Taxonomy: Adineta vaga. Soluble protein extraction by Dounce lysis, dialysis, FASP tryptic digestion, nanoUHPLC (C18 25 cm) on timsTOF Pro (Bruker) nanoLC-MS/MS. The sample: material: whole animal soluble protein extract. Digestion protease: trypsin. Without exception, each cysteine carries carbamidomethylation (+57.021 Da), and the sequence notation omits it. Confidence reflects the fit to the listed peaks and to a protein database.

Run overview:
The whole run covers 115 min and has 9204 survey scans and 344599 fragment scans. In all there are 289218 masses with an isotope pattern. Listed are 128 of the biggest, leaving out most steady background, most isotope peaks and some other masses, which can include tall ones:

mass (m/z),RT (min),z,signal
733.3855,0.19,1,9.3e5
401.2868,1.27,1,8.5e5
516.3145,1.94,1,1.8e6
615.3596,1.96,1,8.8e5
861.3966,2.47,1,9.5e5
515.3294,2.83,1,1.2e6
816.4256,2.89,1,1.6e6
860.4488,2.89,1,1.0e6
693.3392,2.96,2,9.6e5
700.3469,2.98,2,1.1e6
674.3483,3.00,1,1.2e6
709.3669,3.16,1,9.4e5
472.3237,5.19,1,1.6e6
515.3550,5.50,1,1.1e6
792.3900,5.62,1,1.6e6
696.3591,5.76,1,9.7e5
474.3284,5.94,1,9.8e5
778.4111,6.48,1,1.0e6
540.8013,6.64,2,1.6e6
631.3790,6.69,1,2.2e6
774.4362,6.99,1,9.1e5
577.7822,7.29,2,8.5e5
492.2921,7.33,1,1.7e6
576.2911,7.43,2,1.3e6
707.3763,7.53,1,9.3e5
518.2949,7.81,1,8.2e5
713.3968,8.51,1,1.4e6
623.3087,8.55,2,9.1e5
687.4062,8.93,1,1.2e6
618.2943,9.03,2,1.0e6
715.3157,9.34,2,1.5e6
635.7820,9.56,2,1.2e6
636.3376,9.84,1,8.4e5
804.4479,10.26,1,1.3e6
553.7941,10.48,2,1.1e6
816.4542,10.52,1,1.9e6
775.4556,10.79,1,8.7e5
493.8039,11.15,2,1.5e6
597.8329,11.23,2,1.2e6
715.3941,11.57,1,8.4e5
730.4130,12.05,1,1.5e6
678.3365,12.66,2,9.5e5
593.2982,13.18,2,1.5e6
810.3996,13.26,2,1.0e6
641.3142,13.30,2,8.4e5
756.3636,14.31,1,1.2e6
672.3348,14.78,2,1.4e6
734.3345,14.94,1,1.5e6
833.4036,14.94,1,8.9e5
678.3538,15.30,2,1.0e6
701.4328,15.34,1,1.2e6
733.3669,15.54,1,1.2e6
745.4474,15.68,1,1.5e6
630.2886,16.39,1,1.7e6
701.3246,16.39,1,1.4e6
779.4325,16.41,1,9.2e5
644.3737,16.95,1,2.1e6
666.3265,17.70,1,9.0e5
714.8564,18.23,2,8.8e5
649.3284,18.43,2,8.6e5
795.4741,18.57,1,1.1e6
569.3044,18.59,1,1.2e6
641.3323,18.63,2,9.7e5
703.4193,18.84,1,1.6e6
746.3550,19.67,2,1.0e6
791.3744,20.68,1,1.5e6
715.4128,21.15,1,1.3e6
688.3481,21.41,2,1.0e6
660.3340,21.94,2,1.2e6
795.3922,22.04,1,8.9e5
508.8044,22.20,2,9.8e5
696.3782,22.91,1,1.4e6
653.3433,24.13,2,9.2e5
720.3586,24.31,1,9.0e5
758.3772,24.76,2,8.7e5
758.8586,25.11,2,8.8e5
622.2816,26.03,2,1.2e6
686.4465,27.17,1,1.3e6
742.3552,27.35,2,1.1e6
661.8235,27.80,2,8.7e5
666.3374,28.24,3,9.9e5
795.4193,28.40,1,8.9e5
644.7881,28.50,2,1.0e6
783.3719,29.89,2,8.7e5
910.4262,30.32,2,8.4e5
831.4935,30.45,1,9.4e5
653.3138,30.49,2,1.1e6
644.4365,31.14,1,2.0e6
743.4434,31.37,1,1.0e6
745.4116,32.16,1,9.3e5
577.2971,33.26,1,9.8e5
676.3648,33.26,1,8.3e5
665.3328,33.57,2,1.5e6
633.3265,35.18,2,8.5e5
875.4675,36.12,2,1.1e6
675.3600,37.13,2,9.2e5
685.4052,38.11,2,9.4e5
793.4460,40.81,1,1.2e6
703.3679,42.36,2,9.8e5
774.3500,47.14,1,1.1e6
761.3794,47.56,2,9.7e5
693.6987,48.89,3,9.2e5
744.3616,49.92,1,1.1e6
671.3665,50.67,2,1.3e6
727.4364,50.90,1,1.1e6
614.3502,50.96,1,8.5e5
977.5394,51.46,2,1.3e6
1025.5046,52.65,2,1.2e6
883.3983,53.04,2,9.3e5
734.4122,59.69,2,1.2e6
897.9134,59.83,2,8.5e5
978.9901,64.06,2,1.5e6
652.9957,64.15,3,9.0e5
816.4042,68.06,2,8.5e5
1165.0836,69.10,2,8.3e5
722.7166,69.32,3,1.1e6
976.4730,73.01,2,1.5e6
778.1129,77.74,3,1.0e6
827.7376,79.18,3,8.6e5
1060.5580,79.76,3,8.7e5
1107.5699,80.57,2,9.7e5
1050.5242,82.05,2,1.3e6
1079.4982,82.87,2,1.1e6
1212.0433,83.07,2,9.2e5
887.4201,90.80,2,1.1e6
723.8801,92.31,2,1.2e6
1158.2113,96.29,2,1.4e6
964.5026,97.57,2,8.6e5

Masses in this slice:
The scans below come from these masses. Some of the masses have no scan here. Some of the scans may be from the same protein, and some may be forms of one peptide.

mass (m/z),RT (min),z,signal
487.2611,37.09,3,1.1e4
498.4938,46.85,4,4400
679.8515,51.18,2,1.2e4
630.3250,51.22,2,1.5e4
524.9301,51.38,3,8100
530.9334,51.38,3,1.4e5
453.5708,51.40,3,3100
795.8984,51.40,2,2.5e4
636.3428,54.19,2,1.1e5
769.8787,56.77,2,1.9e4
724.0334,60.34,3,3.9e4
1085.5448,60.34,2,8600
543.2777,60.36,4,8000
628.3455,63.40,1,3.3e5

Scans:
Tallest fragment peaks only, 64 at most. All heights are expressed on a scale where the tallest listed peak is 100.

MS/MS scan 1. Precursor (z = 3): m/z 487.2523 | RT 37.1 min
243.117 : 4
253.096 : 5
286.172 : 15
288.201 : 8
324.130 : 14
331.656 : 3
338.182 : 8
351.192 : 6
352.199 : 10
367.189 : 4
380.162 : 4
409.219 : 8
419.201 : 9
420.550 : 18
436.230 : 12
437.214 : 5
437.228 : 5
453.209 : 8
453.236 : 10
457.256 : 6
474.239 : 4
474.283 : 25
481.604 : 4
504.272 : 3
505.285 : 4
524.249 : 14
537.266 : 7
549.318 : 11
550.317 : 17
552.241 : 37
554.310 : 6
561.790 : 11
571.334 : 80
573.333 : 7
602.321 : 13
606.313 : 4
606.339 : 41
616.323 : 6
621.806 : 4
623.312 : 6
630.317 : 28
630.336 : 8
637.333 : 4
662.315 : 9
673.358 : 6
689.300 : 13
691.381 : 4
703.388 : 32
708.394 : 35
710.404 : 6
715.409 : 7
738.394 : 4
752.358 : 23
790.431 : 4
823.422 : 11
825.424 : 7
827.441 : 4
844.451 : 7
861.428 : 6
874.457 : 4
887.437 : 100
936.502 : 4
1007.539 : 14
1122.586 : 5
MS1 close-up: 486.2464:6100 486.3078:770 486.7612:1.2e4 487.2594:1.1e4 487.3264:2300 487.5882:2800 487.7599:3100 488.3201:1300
Assigned peaks:
* 286.17 = y4++
* 288.20 = y2
* 324.13 = HDA internal
* 338.18 = b3
* 420.55 = y10+++
* 437.21 = HDAL internal
* 453.21 = b4
* 457.26 = y3-NH3
* 474.28 = y3
* 504.27 = y8++
* 524.25 = b5
* 554.31 = y4-NH3
* 561.79 = y9++
* 571.33 = y4
* 621.81 = y10-NH3++
* 630.32 = y10++
* 637.33 = b6
* 691.38 = y5-NH3
* 708.39 = y5
* 752.36 = b7
* 823.42 = y6
* 936.50 = y7
* 1007.54 = y8
* 1122.59 = y9
Ranking:
1. TVHDALDHPWLR, probability 99%

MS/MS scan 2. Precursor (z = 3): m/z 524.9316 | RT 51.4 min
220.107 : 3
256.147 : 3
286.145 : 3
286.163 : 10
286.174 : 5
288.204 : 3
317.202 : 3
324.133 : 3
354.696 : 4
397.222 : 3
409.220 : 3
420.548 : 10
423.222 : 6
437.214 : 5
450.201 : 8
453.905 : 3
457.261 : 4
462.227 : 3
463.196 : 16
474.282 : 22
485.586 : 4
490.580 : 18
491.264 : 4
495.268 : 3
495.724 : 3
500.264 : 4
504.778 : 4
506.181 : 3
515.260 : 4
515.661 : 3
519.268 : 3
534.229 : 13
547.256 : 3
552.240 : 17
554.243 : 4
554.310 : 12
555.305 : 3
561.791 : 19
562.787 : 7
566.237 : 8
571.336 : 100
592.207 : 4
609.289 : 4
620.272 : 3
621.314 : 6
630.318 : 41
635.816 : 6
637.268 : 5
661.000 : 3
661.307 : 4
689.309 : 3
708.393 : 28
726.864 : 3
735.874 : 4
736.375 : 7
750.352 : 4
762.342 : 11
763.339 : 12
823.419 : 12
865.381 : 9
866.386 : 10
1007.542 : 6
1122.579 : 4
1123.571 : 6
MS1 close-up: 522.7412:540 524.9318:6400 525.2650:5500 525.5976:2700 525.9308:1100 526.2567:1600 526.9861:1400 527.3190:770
Against scan 1, this peptide measures about 113.04 Da heavier. Recurring here: scan 1's y4++, y5, y6, y8, y9, y9++, y10++ and y10+++. Shifted by that mass: that scan's b4 to 566.24 (b5 here), b7 to 865.38 (b8 here).
Assigned peaks:
* 286.16 = a3
* 286.17 = y4++
* 288.20 = y2
* 354.70 = y5++
* 397.22 = PWL internal
* 420.55 = y10+++
* 437.21 = HDAL internal
* 457.26 = y3-NH3
* 474.28 = y3
* 495.27 = y8-H2O++
* 554.31 = y4-NH3
* 561.79 = y9++
* 566.24 = b5
* 571.34 = y4
* 621.31 = y10-H2O++
* 630.32 = y10++
* 637.27 = b6
* 708.39 = y5
* 750.35 = b7
* 823.42 = y6
* 865.38 = b8
* 1007.54 = y8
* 1122.58 = y9
Ranking:
1. MT(-h2o)VHDALDHPWLR, probability 85%

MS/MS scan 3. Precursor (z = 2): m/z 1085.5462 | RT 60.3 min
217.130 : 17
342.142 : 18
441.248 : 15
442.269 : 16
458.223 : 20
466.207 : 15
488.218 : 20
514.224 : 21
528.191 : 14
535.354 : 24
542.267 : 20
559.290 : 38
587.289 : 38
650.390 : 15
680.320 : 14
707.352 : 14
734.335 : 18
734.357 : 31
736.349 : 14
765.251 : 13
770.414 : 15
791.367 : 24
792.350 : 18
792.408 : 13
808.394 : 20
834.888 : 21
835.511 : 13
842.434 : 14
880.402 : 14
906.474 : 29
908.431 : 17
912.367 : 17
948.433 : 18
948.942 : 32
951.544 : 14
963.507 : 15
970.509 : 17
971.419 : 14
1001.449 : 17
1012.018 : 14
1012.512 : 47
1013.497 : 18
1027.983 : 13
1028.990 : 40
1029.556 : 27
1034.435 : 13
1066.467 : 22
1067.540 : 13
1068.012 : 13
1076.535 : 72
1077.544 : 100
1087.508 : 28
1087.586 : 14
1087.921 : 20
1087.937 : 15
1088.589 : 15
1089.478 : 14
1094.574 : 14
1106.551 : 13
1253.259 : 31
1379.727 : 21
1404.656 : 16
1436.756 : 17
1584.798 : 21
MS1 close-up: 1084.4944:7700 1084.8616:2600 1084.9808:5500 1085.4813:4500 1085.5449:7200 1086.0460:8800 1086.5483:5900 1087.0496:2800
Assigned peaks:
* 217.13 = a2
* 342.14 = b3-NH3
* 488.22 = b4
* 535.35 = y4
* 559.29 = a5
* 587.29 = b5
* 650.39 = y5
* 734.36 = b6
* 791.37 = b7
* 792.41 = y14++
* 835.51 = y7
* 906.47 = y16++
* 948.43 = b17++
* 948.94 = b17++ M+1
* 963.51 = y17++
* 1012.02 = y18++
* 1012.51 = b18++
* 1076.54 = prec-H2O++
* 1087.51 = b10-H2O
* 1379.73 = y12
* 1436.76 = y13
Ranking:
1. FPNEVFGNISDDGKDFIKK, probability 99%

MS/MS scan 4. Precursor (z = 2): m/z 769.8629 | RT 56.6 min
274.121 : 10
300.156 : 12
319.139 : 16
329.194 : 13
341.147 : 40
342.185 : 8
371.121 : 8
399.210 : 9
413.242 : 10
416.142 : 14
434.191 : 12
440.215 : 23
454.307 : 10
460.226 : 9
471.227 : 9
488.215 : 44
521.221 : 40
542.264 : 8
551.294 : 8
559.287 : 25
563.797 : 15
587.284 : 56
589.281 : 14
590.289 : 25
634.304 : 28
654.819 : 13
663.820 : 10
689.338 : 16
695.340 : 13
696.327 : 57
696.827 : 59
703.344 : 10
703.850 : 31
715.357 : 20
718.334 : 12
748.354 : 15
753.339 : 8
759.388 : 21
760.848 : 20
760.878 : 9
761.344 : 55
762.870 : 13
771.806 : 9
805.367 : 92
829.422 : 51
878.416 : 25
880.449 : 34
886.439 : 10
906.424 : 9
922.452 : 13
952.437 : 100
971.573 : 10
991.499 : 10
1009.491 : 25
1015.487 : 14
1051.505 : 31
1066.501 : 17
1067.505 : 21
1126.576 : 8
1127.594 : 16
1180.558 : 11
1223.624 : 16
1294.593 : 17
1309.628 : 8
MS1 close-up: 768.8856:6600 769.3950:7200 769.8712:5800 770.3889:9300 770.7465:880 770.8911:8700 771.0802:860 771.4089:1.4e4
Against scan 3, this peptide measures about 631.37 Da lighter. Shared peaks include that scan's b4 and b5. Moved by the same mass, divided by the ion's charge: scan 3's y12 to 748.35 (y7 here), y18++ to 696.33 (y13++ here).
Assigned peaks:
* 319.14 = FGN internal
* 341.15 = PNE internal
* 434.19 = y4
* 440.22 = PNEV internal
* 488.22 = b4
* 521.22 = y5
* 559.29 = a5
* 587.28 = b5
* 634.30 = y6
* 696.33 = y13++
* 696.83 = y13++ M+1
* 748.35 = y7
* 760.85 = prec-H2O++
* 761.34 = prec-NH3++
* 805.37 = y8
* 952.44 = y9
* 1051.51 = y10
* 1180.56 = y11
* 1294.59 = y12
Ranking:
1. FPNEVFGNISDDGK, probability 99%
Likely interfering peptide: SNITLESEINVYR [z=2] - y4 551.29, y7 880.45, y8 1009.49, y10 1223.62

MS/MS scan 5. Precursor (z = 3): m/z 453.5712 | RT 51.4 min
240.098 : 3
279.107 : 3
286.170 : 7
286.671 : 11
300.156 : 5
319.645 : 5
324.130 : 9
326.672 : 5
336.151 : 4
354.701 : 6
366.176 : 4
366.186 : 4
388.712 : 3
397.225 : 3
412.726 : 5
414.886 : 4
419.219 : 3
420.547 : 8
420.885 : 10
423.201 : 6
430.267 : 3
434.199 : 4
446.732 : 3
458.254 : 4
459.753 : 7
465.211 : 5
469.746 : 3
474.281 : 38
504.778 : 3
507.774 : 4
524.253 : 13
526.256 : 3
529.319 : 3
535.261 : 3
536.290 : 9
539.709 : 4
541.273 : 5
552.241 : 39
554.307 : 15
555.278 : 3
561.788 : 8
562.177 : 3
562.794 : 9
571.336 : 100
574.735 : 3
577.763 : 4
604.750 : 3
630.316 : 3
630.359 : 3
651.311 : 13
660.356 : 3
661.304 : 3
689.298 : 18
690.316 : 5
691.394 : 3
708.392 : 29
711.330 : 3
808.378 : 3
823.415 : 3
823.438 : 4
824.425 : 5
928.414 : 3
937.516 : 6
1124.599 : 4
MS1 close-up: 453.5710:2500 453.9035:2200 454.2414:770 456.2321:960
Against scan 1, the neutral mass is about 101.04 Da lighter. Recurring here: that scan's y3, y4, y4++, y5, y6, y9++, y10++ and y10+++. Shifted by that mass: scan 1's b5 to 423.20 (b4 here), b6 to 536.29 (b5 here), b7 to 651.31 (b6 here).
Assigned peaks:
* 286.17 = y4++
* 300.16 = DAL internal
* 324.13 = HDA internal
* 354.70 = y5++
* 366.18 = LDH internal
* 397.23 = PWL internal
* 420.55 = y10+++
* 420.89 = y10+++ M+1
* 423.20 = b4
* 459.75 = y7-H2O++
* 474.28 = y3
* 536.29 = b5
* 554.31 = y4-NH3
* 561.79 = y9++
* 571.34 = y4
* 630.32 = y10++
* 651.31 = b6
* 708.39 = y5
* 823.42 = y6
Ranking:
1. VHDALDHPWLR, probability 99%

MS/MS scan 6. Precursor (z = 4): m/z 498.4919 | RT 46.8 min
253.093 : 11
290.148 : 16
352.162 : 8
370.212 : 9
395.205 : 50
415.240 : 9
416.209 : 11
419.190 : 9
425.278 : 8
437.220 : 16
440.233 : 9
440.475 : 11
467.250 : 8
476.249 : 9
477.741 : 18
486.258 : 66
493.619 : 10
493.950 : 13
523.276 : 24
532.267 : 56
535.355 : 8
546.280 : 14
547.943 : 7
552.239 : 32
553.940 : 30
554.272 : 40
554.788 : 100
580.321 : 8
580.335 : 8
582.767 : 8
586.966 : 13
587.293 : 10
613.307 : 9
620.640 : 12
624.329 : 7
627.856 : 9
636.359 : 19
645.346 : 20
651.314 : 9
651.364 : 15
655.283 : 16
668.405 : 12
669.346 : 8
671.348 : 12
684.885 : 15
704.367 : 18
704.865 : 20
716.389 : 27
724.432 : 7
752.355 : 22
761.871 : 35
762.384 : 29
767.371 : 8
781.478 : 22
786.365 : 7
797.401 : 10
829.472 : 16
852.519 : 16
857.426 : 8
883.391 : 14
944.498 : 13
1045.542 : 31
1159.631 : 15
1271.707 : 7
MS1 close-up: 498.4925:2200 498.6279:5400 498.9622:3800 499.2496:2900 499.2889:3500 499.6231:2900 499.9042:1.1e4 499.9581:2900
Assigned peaks:
* 290.15 = y2
* 352.16 = VHD internal
* 419.19 = y3
* 440.48 = y14++++
* 477.74 = y7-NH3++
* 486.26 = y7++
* 546.28 = y8-NH3++
* 553.94 = y13+++
* 554.27 = y13+++ M+1
* 554.79 = y8++
* 586.97 = y14+++
* 620.64 = y15+++
* 655.28 = b6
* 671.35 = y5-NH3
* 704.37 = y11++
* 704.87 = y11++ M+1
* 761.87 = y12++
* 797.40 = PWLRED internal
* 857.43 = y6-NH3
* 883.39 = b8
Ranking:
1. MTVHDALDHPWLREDR, probability 99%

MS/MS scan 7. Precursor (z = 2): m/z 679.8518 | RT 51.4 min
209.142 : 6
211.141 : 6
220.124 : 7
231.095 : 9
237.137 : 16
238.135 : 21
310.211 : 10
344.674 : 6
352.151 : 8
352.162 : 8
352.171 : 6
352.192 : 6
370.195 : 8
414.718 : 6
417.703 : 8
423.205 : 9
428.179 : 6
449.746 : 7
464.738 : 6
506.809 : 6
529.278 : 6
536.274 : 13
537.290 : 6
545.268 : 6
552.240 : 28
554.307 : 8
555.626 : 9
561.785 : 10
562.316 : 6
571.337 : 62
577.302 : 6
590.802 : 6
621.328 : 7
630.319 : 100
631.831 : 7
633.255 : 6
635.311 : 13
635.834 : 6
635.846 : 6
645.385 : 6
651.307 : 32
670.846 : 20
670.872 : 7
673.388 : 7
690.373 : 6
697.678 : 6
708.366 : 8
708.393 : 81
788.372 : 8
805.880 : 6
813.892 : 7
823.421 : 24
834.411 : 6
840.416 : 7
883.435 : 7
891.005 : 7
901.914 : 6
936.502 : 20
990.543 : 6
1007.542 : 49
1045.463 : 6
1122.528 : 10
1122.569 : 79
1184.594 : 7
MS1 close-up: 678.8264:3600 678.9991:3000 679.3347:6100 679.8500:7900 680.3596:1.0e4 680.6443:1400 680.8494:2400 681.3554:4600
Same neutral mass as scan 5, at another charge and at about the same time. The peaks in common include that scan's b4, b6, y4, y5, y6, y9++ and y10++.
Assigned peaks:
* 209.14 = a2
* 237.14 = b2
* 352.16 = b3
* 423.21 = b4
* 536.27 = b5
* 554.31 = y4-NH3
* 561.79 = y9++
* 571.34 = y4
* 630.32 = y10++
* 651.31 = b6
* 670.85 = prec-H2O++
* 708.39 = y5
* 788.37 = b7
* 823.42 = y6
* 936.50 = y7
* 1007.54 = y8
* 1122.57 = y9
* 1184.59 = b10
Ranking:
1. VHDALDHPWLR, probability 99%

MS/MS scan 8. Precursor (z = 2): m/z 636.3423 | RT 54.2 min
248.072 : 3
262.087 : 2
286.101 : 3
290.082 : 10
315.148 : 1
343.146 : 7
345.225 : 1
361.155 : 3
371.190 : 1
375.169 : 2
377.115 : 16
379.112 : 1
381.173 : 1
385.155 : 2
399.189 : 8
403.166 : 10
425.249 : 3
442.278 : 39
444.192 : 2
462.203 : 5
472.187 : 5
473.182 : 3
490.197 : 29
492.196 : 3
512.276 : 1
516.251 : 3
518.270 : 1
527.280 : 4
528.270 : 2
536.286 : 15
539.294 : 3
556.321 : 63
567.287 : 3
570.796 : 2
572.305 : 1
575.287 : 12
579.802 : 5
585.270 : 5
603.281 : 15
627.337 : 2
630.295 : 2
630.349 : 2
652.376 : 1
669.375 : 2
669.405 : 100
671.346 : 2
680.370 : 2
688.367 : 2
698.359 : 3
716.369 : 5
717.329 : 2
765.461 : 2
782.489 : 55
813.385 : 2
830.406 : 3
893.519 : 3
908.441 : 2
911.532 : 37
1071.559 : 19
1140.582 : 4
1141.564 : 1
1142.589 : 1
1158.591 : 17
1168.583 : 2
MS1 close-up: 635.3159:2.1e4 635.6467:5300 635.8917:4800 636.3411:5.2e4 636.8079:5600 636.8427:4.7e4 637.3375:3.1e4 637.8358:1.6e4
Assigned peaks: none made
Ranking: no reliable match

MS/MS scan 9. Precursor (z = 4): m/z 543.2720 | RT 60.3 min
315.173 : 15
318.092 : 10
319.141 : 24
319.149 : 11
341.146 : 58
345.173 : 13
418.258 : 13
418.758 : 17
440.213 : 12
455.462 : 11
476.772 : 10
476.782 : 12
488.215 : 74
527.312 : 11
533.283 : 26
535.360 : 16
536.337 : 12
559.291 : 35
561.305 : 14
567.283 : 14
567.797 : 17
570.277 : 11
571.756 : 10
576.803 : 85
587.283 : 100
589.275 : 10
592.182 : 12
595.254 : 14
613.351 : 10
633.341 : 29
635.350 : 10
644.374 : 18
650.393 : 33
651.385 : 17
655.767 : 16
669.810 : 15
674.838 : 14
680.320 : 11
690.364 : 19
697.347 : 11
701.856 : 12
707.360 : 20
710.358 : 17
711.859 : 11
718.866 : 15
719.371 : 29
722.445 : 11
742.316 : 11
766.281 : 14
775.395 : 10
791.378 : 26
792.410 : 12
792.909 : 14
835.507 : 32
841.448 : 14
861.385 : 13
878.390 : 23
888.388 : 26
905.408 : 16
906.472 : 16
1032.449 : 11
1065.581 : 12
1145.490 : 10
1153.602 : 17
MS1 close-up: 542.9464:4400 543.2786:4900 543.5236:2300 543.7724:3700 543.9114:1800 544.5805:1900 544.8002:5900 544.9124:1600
The same neutral mass as scan 3, at another charge and at about the same time. The peaks in common include that scan's b4, b5, b7, y4, y5, y7, y14++ and y16++.
Assigned peaks:
* 318.09 = SDD internal
* 319.14 = FGN internal
* 341.15 = PNE internal
* 418.26 = y7++
* 440.21 = PNEV internal
* 488.22 = b4
* 533.28 = y9++
* 535.36 = y4
* 559.29 = a5
* 567.80 = y10-H2O++
* 576.80 = y10++
* 587.28 = b5
* 633.34 = y11++
* 650.39 = y5
* 690.36 = y12++
* 710.36 = y13-NH3++
* 718.87 = y13++
* 791.38 = b7
* 792.41 = y14++
* 792.91 = y14++ M+1
* 835.51 = y7
* 888.39 = b8-NH3
* 905.41 = b8
* 906.47 = y16++
Ranking:
1. FPNEVFGNISDDGKDFIKK, probability 90%

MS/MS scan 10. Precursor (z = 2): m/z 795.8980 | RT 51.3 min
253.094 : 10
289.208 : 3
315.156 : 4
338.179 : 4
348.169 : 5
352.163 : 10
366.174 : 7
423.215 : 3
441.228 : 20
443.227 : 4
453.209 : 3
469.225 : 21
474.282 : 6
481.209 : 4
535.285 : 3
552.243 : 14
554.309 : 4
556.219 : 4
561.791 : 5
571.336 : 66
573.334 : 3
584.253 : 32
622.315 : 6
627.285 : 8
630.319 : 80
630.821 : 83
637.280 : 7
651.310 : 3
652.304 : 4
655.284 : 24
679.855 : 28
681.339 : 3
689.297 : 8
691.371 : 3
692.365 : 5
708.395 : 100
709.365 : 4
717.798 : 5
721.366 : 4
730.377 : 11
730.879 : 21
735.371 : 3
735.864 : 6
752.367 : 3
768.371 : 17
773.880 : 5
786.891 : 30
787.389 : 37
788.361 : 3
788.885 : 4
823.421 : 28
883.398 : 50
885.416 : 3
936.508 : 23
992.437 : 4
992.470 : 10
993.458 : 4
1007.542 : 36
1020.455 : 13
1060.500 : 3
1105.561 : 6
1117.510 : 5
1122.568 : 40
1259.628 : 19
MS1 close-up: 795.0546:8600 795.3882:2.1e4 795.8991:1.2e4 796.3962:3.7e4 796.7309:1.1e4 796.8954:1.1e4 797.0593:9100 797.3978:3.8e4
Relative to scan 2, the neutral mass is about 18.01 Da heavier. Shared peaks include that scan's y3, y4, y5, y6, y8, y9, y9++ and y10++. Moved by the same mass: scan 2's b5 to 584.25, b6 to 655.28, b7 to 768.37, b8 to 883.40.
Assigned peaks:
* 253.09 = HD internal
* 352.16 = VHD internal
* 441.23 = a4
* 453.21 = TVHD internal
* 469.23 = b4
* 474.28 = y3
* 554.31 = y4-NH3
* 561.79 = y9++
* 571.34 = y4
* 584.25 = b5
* 630.32 = y10++
* 630.82 = y10++ M+1
* 637.28 = b6-H2O
* 652.30 = b11++
* 655.28 = b6
* 679.86 = y11++
* 691.37 = y5-NH3
* 708.40 = y5
* 721.37 = y12-H2O++
* 730.38 = y12++
* 768.37 = b7
* 786.89 = prec-H2O++
* 787.39 = prec-NH3++
* 823.42 = y6
* 883.40 = b8
* 936.51 = y7
* 1007.54 = y8
* 1020.46 = b9
* 1117.51 = b10
* 1122.57 = y9
* 1259.63 = y10
Ranking:
1. MTVHDALDHPWLR, probability 99%

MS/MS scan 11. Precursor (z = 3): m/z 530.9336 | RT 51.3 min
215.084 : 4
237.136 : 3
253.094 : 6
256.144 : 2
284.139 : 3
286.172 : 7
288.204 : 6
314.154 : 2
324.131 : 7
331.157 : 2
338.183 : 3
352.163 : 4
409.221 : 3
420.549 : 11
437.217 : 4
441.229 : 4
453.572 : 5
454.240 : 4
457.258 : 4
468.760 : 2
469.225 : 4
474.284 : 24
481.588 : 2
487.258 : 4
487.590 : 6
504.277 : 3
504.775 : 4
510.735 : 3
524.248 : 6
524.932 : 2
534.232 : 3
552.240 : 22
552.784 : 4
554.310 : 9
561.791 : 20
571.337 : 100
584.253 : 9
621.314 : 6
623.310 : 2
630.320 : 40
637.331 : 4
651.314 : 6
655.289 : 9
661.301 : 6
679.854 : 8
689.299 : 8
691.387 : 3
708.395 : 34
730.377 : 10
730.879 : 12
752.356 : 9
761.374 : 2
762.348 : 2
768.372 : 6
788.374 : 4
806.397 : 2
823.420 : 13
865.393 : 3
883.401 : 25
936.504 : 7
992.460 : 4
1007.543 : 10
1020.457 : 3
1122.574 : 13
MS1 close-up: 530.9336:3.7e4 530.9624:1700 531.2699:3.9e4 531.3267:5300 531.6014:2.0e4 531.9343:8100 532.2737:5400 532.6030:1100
Same neutral mass as scan 10, in a different charge state and at about the same time. The peaks in common include that scan's y6, y7, y8, y9, y9++, y10++, y11++ and y12++.
Assigned peaks:
* 215.08 = b2-H2O
* 237.14 = VH internal
* 253.09 = HD internal
* 256.14 = PW-CO internal
* 284.14 = PW internal
* 286.17 = y4++
* 288.20 = y2
* 314.15 = b3-H2O
* 324.13 = HDA internal
* 338.18 = TVH internal
* 352.16 = VHD internal
* 420.55 = y10+++
* 437.22 = HDAL internal
* 441.23 = a4
* 453.57 = y11+++
* 457.26 = y3-NH3
* 468.76 = y7++
* 469.23 = b4
* 474.28 = y3
* 487.26 = y12+++
* 487.59 = y12+++ M+1
* 504.28 = y8++
* 504.78 = y8++ M+1
* 510.74 = b9++
* 524.93 = prec-H2O+++
* 552.78 = y9-H2O++
* 554.31 = y4-NH3
* 561.79 = y9++
* 571.34 = y4
* 584.25 = b5
* 621.31 = y10-H2O++
* 630.32 = y10++
* 655.29 = b6
* 679.85 = y11++
* 708.40 = y5
* 730.38 = y12++
* 730.88 = y12++ M+1
* 768.37 = b7
* 806.40 = y6-NH3
* 823.42 = y6
* 865.39 = b8-H2O
* 883.40 = b8
* 936.50 = y7
* 992.46 = a9
* 1007.54 = y8
* 1020.46 = b9
* 1122.57 = y9
Ranking:
1. MTVHDALDHPWLR, probability 99%

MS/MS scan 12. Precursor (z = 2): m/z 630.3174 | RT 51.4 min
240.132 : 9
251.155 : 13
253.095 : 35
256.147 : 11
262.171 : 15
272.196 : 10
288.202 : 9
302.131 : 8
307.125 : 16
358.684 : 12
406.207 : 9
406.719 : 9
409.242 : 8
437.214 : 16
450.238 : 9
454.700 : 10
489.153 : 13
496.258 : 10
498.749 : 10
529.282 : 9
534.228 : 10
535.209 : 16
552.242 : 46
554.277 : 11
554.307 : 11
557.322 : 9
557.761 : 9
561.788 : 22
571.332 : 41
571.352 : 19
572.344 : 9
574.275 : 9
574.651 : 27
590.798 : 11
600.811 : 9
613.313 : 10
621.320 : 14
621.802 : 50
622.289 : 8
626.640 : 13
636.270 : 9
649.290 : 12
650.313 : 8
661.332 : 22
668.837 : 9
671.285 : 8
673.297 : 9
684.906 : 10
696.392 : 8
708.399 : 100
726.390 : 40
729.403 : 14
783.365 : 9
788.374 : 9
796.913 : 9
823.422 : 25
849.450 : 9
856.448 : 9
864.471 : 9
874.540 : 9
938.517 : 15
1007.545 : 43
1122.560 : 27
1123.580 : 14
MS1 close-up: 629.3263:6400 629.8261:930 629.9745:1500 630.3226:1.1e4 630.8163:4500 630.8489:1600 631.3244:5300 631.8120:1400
Compared with scan 7, the neutral mass is about 99.07 Da lighter. Recurring here: that scan's y4, y5, y6, y8, y9 and y9++. Moved by the same mass: scan 7's b3 to 253.10 (b2 here), b5 to 437.21 (b4 here), b6 to 552.24 (b5 here).
Assigned peaks:
* 253.10 = b2
* 288.20 = y2
* 437.21 = b4
* 534.23 = b5-H2O
* 552.24 = b5
* 554.31 = y4-NH3
* 561.79 = y9++
* 571.33 = y4
* 621.32 = prec-H2O++
* 621.80 = prec-NH3++
* 671.29 = b6-H2O
* 708.40 = y5
* 823.42 = y6
* 1007.55 = y8
* 1122.56 = y9
Ranking:
1. HDALDHPWLR, probability 99%

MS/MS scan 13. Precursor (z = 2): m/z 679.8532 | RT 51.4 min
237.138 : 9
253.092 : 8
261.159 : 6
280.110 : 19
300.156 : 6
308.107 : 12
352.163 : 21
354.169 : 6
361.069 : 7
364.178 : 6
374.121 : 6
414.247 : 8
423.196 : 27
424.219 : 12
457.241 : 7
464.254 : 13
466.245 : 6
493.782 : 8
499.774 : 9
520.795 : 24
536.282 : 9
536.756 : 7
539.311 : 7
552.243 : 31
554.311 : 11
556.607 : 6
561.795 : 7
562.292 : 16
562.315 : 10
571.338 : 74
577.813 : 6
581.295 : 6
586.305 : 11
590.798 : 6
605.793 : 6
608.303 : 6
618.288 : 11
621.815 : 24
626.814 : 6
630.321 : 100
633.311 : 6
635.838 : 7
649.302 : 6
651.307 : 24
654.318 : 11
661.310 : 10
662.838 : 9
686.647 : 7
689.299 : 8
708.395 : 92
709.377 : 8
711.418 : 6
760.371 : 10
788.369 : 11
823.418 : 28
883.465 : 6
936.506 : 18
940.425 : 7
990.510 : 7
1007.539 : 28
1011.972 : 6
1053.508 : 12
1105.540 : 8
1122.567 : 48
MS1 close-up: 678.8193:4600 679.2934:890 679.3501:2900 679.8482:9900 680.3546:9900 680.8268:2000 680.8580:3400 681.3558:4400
Same neutral mass as scan 5, at another charge and at about the same time. Recurring here: that scan's b4, b5, b6, y4, y5, y6, y9++ and y10++.
Assigned peaks:
* 237.14 = b2
* 253.09 = HD internal
* 300.16 = DAL internal
* 352.16 = b3
* 423.20 = b4
* 536.28 = b5
* 554.31 = y4-NH3
* 561.80 = y9++
* 571.34 = y4
* 621.82 = y10-NH3++
* 630.32 = y10++
* 633.31 = b6-H2O
* 651.31 = b6
* 708.40 = y5
* 760.37 = a7
* 788.37 = b7
* 823.42 = y6
* 936.51 = y7
* 990.51 = y8-NH3
* 1007.54 = y8
* 1053.51 = b9-H2O
* 1105.54 = y9-NH3
* 1122.57 = y9
Ranking:
1. VHDALDHPWLR, probability 99%

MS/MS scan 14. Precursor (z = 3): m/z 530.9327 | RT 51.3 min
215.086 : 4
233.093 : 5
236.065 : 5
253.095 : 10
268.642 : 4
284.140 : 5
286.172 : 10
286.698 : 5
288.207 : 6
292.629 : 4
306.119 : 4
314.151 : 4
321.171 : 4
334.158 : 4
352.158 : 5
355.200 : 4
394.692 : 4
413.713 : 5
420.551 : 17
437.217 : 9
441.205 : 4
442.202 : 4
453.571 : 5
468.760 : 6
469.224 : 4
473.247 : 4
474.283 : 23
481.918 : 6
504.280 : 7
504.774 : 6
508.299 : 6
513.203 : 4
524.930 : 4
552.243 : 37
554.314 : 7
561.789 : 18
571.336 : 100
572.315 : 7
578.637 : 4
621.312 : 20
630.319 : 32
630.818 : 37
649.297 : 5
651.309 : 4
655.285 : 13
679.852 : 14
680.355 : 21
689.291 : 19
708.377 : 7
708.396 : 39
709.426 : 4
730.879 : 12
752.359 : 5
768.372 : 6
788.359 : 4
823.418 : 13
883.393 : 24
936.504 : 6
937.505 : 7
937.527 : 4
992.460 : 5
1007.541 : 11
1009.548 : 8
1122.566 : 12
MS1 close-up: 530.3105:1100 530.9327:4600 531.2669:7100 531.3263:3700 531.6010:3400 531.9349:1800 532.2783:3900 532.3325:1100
The same precursor as scan 11 and at about the same time. The peaks in common include scan 11's y8, y8++, y9, y9++, y10++, y10+++, y11++ and y11+++.
Assigned peaks:
* 215.09 = b2-H2O
* 233.09 = b2
* 253.10 = HD internal
* 284.14 = PW internal
* 286.17 = y4++
* 288.21 = y2
* 292.63 = b5++
* 314.15 = b3-H2O
* 420.55 = y10+++
* 437.22 = HDAL internal
* 442.20 = b8++
* 453.57 = y11+++
* 468.76 = y7++
* 469.22 = b4
* 474.28 = y3
* 504.28 = y8++
* 524.93 = prec-H2O+++
* 554.31 = y4-NH3
* 561.79 = y9++
* 571.34 = y4
* 621.31 = y10-H2O++
* 630.32 = y10++
* 630.82 = y10++ M+1
* 655.29 = b6
* 679.85 = y11++
* 680.36 = y11++ M+1
* 708.40 = y5
* 768.37 = b7
* 823.42 = y6
* 883.39 = b8
* 936.50 = y7
* 937.51 = y7 M+1
* 1007.54 = y8
* 1122.57 = y9
Ranking:
1. MTVHDALDHPWLR, probability 99%

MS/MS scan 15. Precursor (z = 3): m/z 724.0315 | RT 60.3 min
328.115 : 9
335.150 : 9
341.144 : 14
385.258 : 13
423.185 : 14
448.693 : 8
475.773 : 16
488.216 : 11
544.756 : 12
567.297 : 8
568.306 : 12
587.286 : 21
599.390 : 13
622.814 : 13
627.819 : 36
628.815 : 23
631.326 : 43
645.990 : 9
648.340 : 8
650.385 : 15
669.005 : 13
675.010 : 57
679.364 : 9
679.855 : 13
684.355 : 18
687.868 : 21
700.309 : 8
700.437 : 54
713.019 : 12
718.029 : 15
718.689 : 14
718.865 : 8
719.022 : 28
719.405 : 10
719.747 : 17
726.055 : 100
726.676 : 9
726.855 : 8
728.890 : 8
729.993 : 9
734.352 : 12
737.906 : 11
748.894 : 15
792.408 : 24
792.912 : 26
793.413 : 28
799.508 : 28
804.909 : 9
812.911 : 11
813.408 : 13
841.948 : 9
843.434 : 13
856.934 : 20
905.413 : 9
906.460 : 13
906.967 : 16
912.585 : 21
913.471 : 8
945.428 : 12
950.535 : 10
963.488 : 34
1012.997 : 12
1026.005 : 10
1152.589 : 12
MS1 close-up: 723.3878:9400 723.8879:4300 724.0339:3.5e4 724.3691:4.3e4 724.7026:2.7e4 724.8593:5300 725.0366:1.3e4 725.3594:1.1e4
The same neutral mass as scan 3, at another charge and at about the same time. Recurring here: scan 3's b4, b5, b6, y5, y14++, y16++ and y17++.
Assigned peaks:
* 475.77 = y8++
* 488.22 = b4
* 587.29 = b5
* 650.39 = y5
* 675.01 = y18+++
* 718.03 = prec-H2O+++
* 718.87 = y13++
* 734.35 = b6
* 792.41 = y14++
* 792.91 = y14++ M+1
* 793.41 = y14++ M+2
* 841.95 = y15++
* 905.41 = b8
* 906.46 = y16++
* 906.97 = y16++ M+1
* 950.54 = y8
* 963.49 = y17++
* 1152.59 = y10
Ranking:
1. FPNEVFGNISDDGKDFIKK, probability 99%

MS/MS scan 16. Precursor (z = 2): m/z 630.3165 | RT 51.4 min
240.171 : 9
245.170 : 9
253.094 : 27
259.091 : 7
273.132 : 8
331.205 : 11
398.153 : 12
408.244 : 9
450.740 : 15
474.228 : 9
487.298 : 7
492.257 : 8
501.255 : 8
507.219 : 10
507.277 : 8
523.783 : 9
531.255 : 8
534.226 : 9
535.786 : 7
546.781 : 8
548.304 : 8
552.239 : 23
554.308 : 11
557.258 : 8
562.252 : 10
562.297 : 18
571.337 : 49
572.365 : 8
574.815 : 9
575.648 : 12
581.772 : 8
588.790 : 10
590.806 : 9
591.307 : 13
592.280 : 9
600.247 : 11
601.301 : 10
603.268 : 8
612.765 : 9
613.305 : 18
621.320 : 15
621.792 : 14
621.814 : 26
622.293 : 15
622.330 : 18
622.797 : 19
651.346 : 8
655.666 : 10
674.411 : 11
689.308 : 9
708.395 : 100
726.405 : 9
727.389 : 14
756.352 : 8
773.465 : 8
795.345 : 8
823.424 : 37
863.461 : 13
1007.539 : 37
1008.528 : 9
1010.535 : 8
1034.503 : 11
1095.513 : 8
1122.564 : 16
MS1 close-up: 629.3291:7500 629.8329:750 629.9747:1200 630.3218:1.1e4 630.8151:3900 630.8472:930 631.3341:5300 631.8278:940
The same precursor as scan 12 and at about the same time. Shared peaks include that scan's b2, b5, y4, y5, y6, y8 and y9.
Assigned peaks:
* 253.09 = b2
* 534.23 = b5-H2O
* 552.24 = b5
* 554.31 = y4-NH3
* 571.34 = y4
* 621.32 = prec-H2O++
* 621.81 = prec-NH3++
* 689.31 = b6
* 708.40 = y5
* 823.42 = y6
* 1007.54 = y8
* 1122.56 = y9
Ranking:
1. HDALDHPWLR, probability 99%

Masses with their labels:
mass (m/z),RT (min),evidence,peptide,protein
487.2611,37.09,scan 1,TVHDALDHPWLR,non-specific serine/threonine protein kinase (A0A813X2V2)
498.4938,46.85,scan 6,MTVHDALDHPWLREDR,non-specific serine/threonine protein kinase (A0A813X2V2)
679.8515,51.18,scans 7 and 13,VHDALDHPWLR,non-specific serine/threonine protein kinase (A0A813X2V2)
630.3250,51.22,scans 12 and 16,HDALDHPWLR,non-specific serine/threonine protein kinase (A0A813X2V2)
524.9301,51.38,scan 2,MT(-h2o)VHDALDHPWLR,non-specific serine/threonine protein kinase (A0A813X2V2)
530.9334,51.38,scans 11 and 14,MTVHDALDHPWLR,non-specific serine/threonine protein kinase (A0A813X2V2)
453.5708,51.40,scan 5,VHDALDHPWLR,non-specific serine/threonine protein kinase (A0A813X2V2)
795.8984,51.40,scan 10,MTVHDALDHPWLR,non-specific serine/threonine protein kinase (A0A813X2V2)
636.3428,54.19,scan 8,unknown,-
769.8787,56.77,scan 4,FPNEVFGNISDDGK,non-specific serine/threonine protein kinase (A0A813X2V2)
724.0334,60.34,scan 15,FPNEVFGNISDDGKDFIKK,non-specific serine/threonine protein kinase (A0A813X2V2)
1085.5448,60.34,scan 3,FPNEVFGNISDDGKDFIKK,non-specific serine/threonine protein kinase (A0A813X2V2)
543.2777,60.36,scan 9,FPNEVFGNISDDGKDFIKK,non-specific serine/threonine protein kinase (A0A813X2V2)
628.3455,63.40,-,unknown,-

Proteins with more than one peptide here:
- Scans 1, 2, 3, 4, 5, 6, 7, 9, 10, 11, 12, 13, 14, 15 and 16: 7 peptides of non-specific serine/threonine protein kinase (EDS130_LOCUS7710, A0A813X2V2, Adineta ricciae). These scans cover residues 4015-4033 and 4043-4058 of its 6378 residues.